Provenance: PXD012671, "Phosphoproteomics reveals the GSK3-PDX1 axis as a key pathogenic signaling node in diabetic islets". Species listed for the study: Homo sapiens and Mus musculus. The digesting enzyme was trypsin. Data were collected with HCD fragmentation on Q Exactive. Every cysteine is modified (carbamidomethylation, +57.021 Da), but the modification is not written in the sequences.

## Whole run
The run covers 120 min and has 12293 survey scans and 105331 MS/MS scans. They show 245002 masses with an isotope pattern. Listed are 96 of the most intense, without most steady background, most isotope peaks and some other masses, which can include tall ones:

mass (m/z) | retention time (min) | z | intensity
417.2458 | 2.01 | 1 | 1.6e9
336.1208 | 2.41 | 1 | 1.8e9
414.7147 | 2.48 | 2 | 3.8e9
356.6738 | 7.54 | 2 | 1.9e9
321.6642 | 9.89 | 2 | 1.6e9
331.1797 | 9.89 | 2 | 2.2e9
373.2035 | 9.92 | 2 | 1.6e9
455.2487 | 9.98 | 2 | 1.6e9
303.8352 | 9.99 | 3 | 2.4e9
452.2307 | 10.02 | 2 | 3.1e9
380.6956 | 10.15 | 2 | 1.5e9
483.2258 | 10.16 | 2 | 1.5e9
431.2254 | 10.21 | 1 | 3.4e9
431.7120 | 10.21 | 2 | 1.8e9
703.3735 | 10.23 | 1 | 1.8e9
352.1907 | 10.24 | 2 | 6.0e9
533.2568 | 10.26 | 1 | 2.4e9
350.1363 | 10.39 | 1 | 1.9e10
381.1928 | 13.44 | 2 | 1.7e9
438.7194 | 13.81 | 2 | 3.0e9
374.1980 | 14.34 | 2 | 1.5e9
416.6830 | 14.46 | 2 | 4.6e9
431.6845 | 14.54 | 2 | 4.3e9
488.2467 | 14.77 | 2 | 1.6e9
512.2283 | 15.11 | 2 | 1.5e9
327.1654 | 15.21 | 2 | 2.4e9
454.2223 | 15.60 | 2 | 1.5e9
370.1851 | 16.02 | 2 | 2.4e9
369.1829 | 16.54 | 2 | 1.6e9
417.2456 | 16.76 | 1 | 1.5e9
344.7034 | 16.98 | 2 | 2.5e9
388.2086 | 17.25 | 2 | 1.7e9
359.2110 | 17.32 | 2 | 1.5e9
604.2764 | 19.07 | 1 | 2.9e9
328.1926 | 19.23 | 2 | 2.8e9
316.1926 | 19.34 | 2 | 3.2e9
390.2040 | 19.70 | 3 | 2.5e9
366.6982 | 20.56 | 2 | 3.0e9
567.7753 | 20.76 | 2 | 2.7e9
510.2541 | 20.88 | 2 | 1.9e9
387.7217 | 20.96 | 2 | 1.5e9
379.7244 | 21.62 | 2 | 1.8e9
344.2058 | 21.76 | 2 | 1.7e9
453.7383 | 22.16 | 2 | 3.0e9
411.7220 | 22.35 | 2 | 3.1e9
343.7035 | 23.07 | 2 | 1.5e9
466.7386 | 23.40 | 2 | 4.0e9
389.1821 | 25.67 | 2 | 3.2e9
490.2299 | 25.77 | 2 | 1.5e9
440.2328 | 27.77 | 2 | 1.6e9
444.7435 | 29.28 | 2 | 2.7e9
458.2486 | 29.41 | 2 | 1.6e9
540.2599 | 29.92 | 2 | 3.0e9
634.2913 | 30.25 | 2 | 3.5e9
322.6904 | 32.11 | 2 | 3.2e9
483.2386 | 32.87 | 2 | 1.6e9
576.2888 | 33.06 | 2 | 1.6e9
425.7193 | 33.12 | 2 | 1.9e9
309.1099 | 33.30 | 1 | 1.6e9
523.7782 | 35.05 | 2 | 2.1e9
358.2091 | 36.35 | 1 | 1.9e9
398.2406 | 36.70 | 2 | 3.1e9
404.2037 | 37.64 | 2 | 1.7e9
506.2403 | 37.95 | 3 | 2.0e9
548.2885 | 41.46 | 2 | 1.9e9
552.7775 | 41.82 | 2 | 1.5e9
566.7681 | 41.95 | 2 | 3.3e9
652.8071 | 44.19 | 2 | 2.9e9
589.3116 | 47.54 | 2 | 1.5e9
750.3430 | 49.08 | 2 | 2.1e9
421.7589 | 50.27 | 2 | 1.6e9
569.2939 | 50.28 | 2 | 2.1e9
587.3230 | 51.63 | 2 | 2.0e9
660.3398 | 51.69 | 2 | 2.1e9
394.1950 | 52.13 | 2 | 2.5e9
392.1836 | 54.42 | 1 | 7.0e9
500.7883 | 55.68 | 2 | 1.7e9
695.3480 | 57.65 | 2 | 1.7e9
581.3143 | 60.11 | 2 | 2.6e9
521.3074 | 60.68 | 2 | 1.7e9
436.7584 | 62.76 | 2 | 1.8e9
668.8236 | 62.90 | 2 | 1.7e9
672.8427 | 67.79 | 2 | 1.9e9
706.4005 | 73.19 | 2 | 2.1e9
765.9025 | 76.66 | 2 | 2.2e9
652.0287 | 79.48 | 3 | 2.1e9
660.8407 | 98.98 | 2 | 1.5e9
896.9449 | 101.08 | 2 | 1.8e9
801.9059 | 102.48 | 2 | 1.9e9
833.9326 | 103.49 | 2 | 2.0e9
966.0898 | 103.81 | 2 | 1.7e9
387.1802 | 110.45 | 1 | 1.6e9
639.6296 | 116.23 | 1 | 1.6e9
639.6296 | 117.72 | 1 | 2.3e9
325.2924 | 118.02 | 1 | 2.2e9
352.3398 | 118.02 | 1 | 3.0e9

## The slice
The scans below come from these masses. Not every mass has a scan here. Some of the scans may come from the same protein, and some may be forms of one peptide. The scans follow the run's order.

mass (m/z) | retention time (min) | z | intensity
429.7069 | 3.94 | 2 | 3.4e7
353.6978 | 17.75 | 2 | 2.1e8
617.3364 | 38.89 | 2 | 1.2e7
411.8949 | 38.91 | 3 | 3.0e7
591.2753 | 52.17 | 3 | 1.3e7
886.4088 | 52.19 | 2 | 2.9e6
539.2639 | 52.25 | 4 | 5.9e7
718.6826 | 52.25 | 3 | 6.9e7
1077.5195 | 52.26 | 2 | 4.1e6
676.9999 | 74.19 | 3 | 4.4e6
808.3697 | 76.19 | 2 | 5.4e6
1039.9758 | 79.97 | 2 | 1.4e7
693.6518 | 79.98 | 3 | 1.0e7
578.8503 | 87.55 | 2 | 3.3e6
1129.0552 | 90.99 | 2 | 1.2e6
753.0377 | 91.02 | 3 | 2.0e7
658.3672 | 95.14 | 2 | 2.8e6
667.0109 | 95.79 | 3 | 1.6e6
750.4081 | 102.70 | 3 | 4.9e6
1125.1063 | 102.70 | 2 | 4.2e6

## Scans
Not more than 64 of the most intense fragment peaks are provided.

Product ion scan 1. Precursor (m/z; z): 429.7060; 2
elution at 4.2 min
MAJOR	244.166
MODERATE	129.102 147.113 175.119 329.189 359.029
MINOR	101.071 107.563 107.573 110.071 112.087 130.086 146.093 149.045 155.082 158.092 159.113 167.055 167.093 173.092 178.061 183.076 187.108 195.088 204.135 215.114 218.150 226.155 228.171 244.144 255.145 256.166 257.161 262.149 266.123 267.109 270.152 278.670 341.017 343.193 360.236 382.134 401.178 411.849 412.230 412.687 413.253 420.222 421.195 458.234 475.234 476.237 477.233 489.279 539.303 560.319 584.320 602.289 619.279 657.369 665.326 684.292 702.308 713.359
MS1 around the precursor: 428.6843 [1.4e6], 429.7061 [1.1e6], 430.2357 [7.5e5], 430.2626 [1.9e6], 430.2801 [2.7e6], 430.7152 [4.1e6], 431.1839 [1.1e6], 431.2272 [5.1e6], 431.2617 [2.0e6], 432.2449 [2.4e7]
Best match: REDEGPR
Chance of being right: 95%
Assigned peaks:
112.087	Imm-R-NH3
158.092	y1-NH3
175.119	y1
255.145	y2-NH3
329.189	y3
401.178	b3
421.195	parent-NH3²⁺
458.234	y4
684.292	b6
702.308	y6

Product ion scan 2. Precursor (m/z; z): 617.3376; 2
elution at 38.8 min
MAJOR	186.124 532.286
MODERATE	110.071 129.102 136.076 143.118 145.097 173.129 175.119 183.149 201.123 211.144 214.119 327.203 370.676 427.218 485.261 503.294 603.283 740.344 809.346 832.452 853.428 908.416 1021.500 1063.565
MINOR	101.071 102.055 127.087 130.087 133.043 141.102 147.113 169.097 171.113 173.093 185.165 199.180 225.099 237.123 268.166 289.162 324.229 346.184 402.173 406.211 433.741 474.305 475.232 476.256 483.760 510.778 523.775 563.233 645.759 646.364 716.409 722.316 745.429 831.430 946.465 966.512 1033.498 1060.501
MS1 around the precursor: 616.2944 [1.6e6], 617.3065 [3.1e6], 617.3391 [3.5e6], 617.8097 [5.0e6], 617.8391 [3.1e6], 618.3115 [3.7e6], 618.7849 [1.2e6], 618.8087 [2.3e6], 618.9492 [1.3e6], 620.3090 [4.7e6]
Best match: AVPLIHQEGNR
Chance of being right: 99%
Assigned peaks:
101.071	Imm-Q
102.055	Imm-E
110.071	Imm-H
143.118	a2
171.113	b2
175.119	y1
268.166	b3
289.162	y2
324.229	int(PLI)
346.184	y3
370.676	y6²⁺
427.218	y7²⁺
475.232	y4
483.760	y8²⁺
523.775	y9-NH3²⁺
532.286	y9²⁺
603.283	y5
740.344	y6
853.428	y7
966.512	y8
1063.565	y9
Probably co-isolated: NVLVSSNDCVK, 2+, precursor 617.81. Ions: y1 147.113, b2 214.119, b3 327.203, y3 406.211, y6 722.316, y7 809.346, y8 908.416, y9 1021.500

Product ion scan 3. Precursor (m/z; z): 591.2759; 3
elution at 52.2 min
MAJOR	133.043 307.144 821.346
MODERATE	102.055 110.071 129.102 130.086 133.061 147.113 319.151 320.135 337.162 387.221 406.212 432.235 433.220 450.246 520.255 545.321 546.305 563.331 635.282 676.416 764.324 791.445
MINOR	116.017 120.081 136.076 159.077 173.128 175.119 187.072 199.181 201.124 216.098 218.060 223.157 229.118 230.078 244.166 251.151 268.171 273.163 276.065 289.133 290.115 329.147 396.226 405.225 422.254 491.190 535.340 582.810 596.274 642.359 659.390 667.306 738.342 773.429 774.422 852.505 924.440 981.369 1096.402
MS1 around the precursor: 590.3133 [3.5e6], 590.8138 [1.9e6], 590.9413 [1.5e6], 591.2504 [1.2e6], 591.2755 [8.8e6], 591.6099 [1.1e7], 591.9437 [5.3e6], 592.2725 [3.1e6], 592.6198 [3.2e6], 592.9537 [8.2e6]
Best match: QAHILLDCGEDNVCK
Chance of being right: 99%
Assigned peaks:
102.055	Imm-E
110.071	Imm-H
129.102	y1-H2O
130.086	y1-NH3
133.043	Imm-C(cam)
147.113	y1
159.077	int(GE-CO)
187.072	int(GE)
201.124	int(LD-CO)
218.060	int(CG)
223.157	int(HI-CO)
229.118	int(LD)
230.078	int(DN)
251.151	int(HI)
273.163	b5-H2O²⁺
276.065	int(DC)
289.133	y2-H2O
290.115	y2-NH3
307.144	y2
319.151	b3-H2O
320.135	b3-NH3
329.147	int(DNV)
337.162	b3
387.221	b7-H2O²⁺
396.226	b7²⁺
406.212	y3
422.254	a4
432.235	b4-H2O
433.220	b4-NH3
450.246	b4
491.190	y8²⁺
520.255	y4
535.340	a5
545.321	b5-H2O
546.305	b5-NH3
563.331	b5
635.282	y5
659.390	b6-NH3
676.416	b6
764.324	y6
773.429	b7-H2O
774.422	b7-NH3
791.445	b7
821.346	y7
981.369	y8
1096.402	y9

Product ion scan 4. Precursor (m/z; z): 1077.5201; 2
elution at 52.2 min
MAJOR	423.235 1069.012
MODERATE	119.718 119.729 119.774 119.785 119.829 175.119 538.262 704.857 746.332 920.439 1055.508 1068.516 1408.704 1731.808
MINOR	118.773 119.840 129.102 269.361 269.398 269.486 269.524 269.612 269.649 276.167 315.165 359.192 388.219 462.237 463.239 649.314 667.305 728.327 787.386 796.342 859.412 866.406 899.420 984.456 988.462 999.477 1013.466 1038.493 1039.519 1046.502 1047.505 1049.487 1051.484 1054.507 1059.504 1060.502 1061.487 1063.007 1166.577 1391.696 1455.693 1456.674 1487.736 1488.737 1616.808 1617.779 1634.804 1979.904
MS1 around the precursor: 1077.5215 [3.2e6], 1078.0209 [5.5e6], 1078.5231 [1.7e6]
Best match: KGESQTDIEITREEDFTR
Chance of being right: 99%
Assigned peaks:
175.119	y1
276.167	y2
315.165	b3
423.235	y3
538.262	y4
667.305	y5
704.857	y11²⁺
728.327	b7-H2O
746.332	b7
796.342	y6
859.412	b8
866.406	b15²⁺
920.439	y15²⁺
988.462	b9
1013.466	y17²⁺
1068.516	parent-H2O²⁺
1069.012	parent-NH3²⁺
1166.577	y9
1391.696	y11-NH3
1408.704	y11
1487.736	b13
1488.737	b13 iso1
1731.808	b15
1979.904	b17

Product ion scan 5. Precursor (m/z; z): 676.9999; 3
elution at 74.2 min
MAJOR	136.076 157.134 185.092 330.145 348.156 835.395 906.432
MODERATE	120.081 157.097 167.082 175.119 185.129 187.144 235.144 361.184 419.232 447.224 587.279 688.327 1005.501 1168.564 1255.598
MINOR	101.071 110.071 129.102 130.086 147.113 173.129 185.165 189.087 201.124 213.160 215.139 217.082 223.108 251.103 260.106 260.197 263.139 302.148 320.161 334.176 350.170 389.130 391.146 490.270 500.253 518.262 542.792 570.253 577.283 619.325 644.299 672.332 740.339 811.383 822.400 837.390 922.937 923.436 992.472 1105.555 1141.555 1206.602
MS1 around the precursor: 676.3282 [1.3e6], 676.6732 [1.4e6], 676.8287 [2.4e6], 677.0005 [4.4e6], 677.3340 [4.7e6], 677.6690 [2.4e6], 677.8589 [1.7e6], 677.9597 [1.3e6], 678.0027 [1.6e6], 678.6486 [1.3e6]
Best match: ALSEGDIHTLGCGVAQCLK
Chance of being right: 90%
Assigned peaks:
101.071	Imm-Q
110.071	Imm-H
129.102	y1-H2O
130.086	y1-NH3
147.113	y1
157.134	a2
185.129	b2
260.197	y2
389.130	int(SEGD)
619.325	y5
672.332	y12²⁺
906.432	b9-H2O
922.937	y17²⁺
923.436	y17²⁺ iso1
992.472	y9
1105.555	y10
1206.602	y11

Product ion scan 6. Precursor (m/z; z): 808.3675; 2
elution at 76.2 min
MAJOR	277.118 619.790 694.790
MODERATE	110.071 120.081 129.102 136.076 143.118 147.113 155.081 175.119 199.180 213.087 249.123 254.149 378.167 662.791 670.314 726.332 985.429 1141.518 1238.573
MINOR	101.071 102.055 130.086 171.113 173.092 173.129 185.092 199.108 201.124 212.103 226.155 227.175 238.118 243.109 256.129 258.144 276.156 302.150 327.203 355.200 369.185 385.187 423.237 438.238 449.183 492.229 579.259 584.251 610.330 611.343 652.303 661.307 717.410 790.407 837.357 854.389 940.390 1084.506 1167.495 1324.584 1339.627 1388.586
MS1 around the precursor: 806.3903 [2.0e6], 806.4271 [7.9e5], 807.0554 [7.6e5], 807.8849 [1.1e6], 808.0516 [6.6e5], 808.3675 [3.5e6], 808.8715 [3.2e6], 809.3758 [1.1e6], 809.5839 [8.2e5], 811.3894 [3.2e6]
Best match: FETPGVMQFSSEEK
Chance of being right: 99%
Assigned peaks:
101.071	Imm-Q
102.055	Imm-E
120.081	Imm-F
129.102	y1-H2O
130.086	y1-NH3
147.113	y1
155.081	int(PG)
171.113	int(TP-CO)
199.108	int(TP)
238.118	int(TPG-H2O)
249.123	a2
254.149	int(PGV)
256.129	int(TPG)
258.144	y2-H2O
276.156	y2
277.118	b2
355.200	int(TPGV)
378.167	b3
385.187	int(PGVM)
492.229	y4
579.259	y5
619.790	y11²⁺
661.307	y12-H2O²⁺
670.314	y12²⁺
726.332	y6
837.357	y7-NH3
854.389	y7
985.429	y8
1084.506	y9
1141.518	y10
1238.573	y11
1339.627	y12

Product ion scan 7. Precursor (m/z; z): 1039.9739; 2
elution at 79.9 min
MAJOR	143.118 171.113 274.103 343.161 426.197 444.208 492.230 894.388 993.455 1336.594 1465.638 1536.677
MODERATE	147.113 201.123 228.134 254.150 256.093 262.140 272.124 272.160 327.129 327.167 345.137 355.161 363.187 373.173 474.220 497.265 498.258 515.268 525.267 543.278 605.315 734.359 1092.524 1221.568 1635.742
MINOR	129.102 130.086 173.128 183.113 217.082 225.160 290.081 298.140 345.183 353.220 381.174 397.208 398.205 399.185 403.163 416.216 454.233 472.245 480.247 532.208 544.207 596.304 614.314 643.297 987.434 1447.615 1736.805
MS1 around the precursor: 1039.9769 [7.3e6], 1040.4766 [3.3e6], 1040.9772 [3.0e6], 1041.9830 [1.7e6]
Best match: AVGDTVAEDEVVCEIETDK
Chance of being right: 99%
Assigned peaks:
129.102	y1-H2O
130.086	y1-NH3
143.118	a2
147.113	y1
171.113	b2
173.128	int(TV-CO)
183.113	int(TV-H2O)
201.123	int(TV)
217.082	int(DT)
228.134	b3
254.150	int(TVA-H2O)
256.093	int(GDT-H2O)
262.140	y2
272.124	int(VGD)
272.160	int(TVA)
274.103	int(GDT)
290.081	int(CE)
343.161	b4
363.187	y3
373.173	int(VGDT)
403.163	int(CEI)
416.216	a5
426.197	b5-H2O
444.208	b5
474.220	y4-H2O
492.230	y4
525.267	b6-H2O
532.208	int(CEIE)
543.278	b6
596.304	b7-H2O
605.315	y5
614.314	b7
734.359	y6
894.388	y7
987.434	b10
993.455	y8
1092.524	y9
1221.568	y10
1336.594	y11
1447.615	y12-H2O
1465.638	y12
1536.677	y13
1635.742	y14
1736.805	y15

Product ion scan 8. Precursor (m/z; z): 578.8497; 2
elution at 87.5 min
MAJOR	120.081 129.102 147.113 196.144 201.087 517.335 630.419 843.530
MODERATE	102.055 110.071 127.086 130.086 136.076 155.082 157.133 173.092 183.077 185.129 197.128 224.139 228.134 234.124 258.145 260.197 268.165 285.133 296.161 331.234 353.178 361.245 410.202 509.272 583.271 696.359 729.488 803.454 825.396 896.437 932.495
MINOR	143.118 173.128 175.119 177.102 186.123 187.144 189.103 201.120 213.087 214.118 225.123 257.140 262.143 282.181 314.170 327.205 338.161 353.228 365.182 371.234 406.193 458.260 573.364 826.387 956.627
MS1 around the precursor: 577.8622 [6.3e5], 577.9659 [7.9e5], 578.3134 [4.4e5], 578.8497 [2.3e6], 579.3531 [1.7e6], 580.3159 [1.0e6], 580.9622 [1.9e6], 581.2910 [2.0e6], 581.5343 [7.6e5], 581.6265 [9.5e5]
Best match: EAINVIGVTLK
Chance of being right: 99%
Assigned peaks:
102.055	a1
129.102	y1-H2O
130.086	y1-NH3
147.113	y1
173.092	a2
183.077	b2-H2O
201.087	b2
258.145	int(GVT)
260.197	y2
296.161	b3-H2O
314.170	b3
327.205	int(INV)
361.245	y3
410.202	b4-H2O
509.272	b5-H2O
517.335	y5
630.419	y6
729.488	y7
843.530	y8

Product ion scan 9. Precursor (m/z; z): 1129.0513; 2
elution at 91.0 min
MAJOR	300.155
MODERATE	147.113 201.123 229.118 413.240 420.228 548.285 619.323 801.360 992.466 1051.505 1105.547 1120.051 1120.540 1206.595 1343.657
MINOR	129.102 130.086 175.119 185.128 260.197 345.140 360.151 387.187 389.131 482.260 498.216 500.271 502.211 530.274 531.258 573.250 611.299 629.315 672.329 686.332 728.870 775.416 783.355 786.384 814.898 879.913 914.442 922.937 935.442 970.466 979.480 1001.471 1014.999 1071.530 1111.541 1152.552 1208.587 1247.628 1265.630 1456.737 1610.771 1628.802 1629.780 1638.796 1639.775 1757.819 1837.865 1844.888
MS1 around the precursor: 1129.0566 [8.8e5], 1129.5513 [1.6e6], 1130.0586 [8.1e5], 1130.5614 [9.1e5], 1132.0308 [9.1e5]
Compared with scan 5, the neutral mass is about 228.11 Da heavier. Recurring here: that scan's y1, y2, y5, y9, y10, y11, y12²⁺ and y17²⁺. Moved by the same mass: scan 5's b2 to 413.240 (b4 here).
Best match: DLALSEGDIHTLGCGVAQCLK
Chance of being right: 99%
Assigned peaks:
129.102	y1-H2O
130.086	y1-NH3
147.113	y1
185.128	int(LA)
201.123	a2
229.118	b2
260.197	y2
300.155	b3
387.187	int(LSEG)
389.131	int(SEGD)
413.240	b4
420.228	y3
482.260	b5-H2O
500.271	b5
530.274	y4-H2O
531.258	y4-NH3
548.285	y4
611.299	b6-H2O
619.323	y5
629.315	b6
672.329	y12²⁺
686.332	b7
728.870	y13²⁺
775.416	y7
783.355	b8-H2O
786.384	y14²⁺
801.360	b8
814.898	y15²⁺
914.442	b9
922.937	y17²⁺
935.442	y8
970.466	y18-H2O²⁺
979.480	y18²⁺
992.466	y9
1014.999	y19²⁺
1051.505	b10
1071.530	y20²⁺
1105.547	y10
1120.051	parent-H2O²⁺
1120.540	parent-NH3²⁺
1152.552	b11
1206.595	y11
1247.628	b12-H2O
1265.630	b12
1343.657	y12
1456.737	y13
1610.771	y15-H2O
1628.802	y15
1638.796	b16
1757.819	y16
1837.865	b18

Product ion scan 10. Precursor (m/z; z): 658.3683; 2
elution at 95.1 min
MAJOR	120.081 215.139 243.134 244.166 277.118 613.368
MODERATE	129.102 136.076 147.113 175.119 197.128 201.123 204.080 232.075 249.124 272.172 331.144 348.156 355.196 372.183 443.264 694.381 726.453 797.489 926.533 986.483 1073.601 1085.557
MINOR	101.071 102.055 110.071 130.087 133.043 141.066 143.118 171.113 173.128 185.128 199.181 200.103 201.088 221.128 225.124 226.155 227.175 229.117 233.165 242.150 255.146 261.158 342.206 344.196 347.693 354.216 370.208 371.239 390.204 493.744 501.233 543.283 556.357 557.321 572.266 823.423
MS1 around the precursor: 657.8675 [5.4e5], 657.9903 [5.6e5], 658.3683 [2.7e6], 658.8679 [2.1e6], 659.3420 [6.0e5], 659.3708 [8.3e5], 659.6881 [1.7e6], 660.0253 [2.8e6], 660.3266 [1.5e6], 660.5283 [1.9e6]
Best match: ELFEALGIAQPK
Chance of being right: 99%
Assigned peaks:
101.071	Imm-Q
102.055	a1
120.081	Imm-F
129.102	y1-H2O
130.087	y1-NH3
143.118	int(LG-CO)
147.113	y1
171.113	int(LG)
185.128	int(AL)
200.103	int(AQ)
201.088	int(EA)
215.139	a2
225.124	b2-H2O
226.155	y2-H2O
233.165	int(LF-CO)
242.150	int(ALG)
243.134	b2
244.166	y2
249.124	int(FE-CO)
261.158	int(LF)
277.118	int(FE)
348.156	int(FEA)
354.216	y3-H2O
355.196	y3-NH3
370.208	int(GIAQ)
390.204	b3
443.264	y4
501.233	b4-H2O
613.368	y6
726.453	y7
797.489	y8
926.533	y9
1073.601	y10

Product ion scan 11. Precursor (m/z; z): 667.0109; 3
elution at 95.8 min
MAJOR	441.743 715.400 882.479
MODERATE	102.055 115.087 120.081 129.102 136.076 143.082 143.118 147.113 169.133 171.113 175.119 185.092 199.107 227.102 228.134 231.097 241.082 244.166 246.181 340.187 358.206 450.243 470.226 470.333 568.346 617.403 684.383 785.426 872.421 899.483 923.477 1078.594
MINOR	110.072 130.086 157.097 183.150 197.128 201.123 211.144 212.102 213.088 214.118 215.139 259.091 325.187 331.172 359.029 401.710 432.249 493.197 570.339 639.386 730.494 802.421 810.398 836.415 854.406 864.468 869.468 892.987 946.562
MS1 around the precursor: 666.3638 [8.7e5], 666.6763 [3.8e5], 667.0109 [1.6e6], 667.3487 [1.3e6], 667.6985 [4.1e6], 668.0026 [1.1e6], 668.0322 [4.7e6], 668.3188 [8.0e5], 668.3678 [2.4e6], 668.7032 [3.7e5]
Best match: GPCTLETLINPSPSVADVK via the M+1 peak
Chance of being right: 75%
Alternatives: GPCTLETLIN[+0.9840]PSPSVADVK, 15%
The 1 Da shift has two readings: isotope or deamidation.
Assigned peaks, assuming the first:
102.055	Imm-E
129.102	y1-H2O
130.086	y1-NH3
147.113	y1
246.181	y2
358.206	y7²⁺
432.249	y4
450.243	y9²⁺
715.400	y7
802.421	y8
854.406	b8-H2O
872.421	b8
899.483	y9

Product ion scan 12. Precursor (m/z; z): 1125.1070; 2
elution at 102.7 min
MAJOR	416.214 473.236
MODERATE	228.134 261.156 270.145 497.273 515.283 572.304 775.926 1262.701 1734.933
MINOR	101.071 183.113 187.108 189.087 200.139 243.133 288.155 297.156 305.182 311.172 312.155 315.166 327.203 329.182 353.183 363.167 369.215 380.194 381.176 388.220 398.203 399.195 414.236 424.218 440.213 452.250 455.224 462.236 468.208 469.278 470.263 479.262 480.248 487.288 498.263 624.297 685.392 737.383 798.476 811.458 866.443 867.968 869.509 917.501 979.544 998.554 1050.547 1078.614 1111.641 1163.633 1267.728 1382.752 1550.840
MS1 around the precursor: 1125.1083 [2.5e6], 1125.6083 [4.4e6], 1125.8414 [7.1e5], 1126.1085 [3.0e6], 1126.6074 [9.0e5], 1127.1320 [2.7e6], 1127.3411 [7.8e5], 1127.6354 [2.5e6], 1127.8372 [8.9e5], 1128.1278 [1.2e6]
Best match: TSVQVPSPAN[+0.9840]GVIEALLVPDGGK
Chance of being right: 99%
Assigned peaks:
101.071	Imm-Q
187.108	y2-NH3
189.087	b2
200.139	int(VQ-CO)
228.134	int(VQ)
243.133	int(IE)
261.156	y3
270.145	b3-H2O
288.155	b3
297.156	int(SVQ-H2O)
312.155	int(VPD)
315.166	int(SVQ)
327.203	int(VQV)
353.183	int(PSPA)
388.220	a4
398.203	b4-H2O
414.236	int(SVQV)
416.214	b4
440.213	int(PAN[+0.9840]GV)
455.224	y5-H2O
468.208	int(PSPAN[+0.9840])
473.236	y5
487.288	a5
497.273	b5-H2O
515.283	b5
572.304	y6
685.392	y7
775.926	y16²⁺
798.476	y8
867.968	y18²⁺
869.509	y9
917.501	y19²⁺
998.554	y10
1111.641	y11
1267.728	y13
1382.752	y14
1550.840	y16
1734.933	y18

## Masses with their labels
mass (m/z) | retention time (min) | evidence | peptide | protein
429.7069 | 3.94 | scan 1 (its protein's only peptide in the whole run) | REDEGPR | SZT2 (rests on one peptide)
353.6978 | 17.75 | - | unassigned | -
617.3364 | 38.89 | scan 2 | AVPLIHQEGNR | AIP
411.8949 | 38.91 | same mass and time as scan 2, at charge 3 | AVPLIHQEGNR | AIP
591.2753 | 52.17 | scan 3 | QAHILLDCGEDNVCK | ITGAV
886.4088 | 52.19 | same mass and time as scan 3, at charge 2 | QAHILLDCGEDNVCK | ITGAV
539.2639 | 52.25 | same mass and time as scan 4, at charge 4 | KGESQTDIEITREEDFTR | CCT3
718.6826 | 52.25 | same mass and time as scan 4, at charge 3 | KGESQTDIEITREEDFTR | CCT3
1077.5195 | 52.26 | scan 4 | KGESQTDIEITREEDFTR | CCT3
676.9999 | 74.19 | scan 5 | ALSEGDIHTLGCGVAQCLK | ITGAV
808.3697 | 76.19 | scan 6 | FETPGVMQFSSEEK | OGDHL
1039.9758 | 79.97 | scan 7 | AVGDTVAEDEVVCEIETDK | DLST
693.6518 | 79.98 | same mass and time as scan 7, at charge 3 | AVGDTVAEDEVVCEIETDK | DLST
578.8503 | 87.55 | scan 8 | EAINVIGVTLK | RALGAPA2
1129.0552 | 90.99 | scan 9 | DLALSEGDIHTLGCGVAQCLK | ITGAV
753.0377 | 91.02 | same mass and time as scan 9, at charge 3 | DLALSEGDIHTLGCGVAQCLK | ITGAV
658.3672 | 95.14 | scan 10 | ELFEALGIAQPK | PSMC5
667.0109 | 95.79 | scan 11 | GPCTLETLINPSPSVADVK via the M+1 peak (uncertain) | RALGAPA2
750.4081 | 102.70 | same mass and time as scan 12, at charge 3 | TSVQVPSPAN[+0.9840]GVIEALLVPDGGK | DLST
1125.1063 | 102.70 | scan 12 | TSVQVPSPAN[+0.9840]GVIEALLVPDGGK | DLST

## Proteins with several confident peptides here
- Scans 3, 5 and 9: 3 peptides of Integrin alpha-V (ITGAV, P06756). These scans cover residues 619-633 and 891-911 of its 1048 residues.
- Scans 7 and 12: 2 peptides of Dihydrolipoyllysine-residue succinyltransferase component of 2-oxoglutarate dehydrogenase complex, mitochondrial (DLST, P36957). These scans cover residues 92-133 of its 453 residues.
- Scans 8 and 11: 2 peptides of Ral GTPase-activating protein subunit alpha-2 (RALGAPA2, Q2PPJ7). These scans cover residues 167-185 and 1184-1194 of its 1873 residues.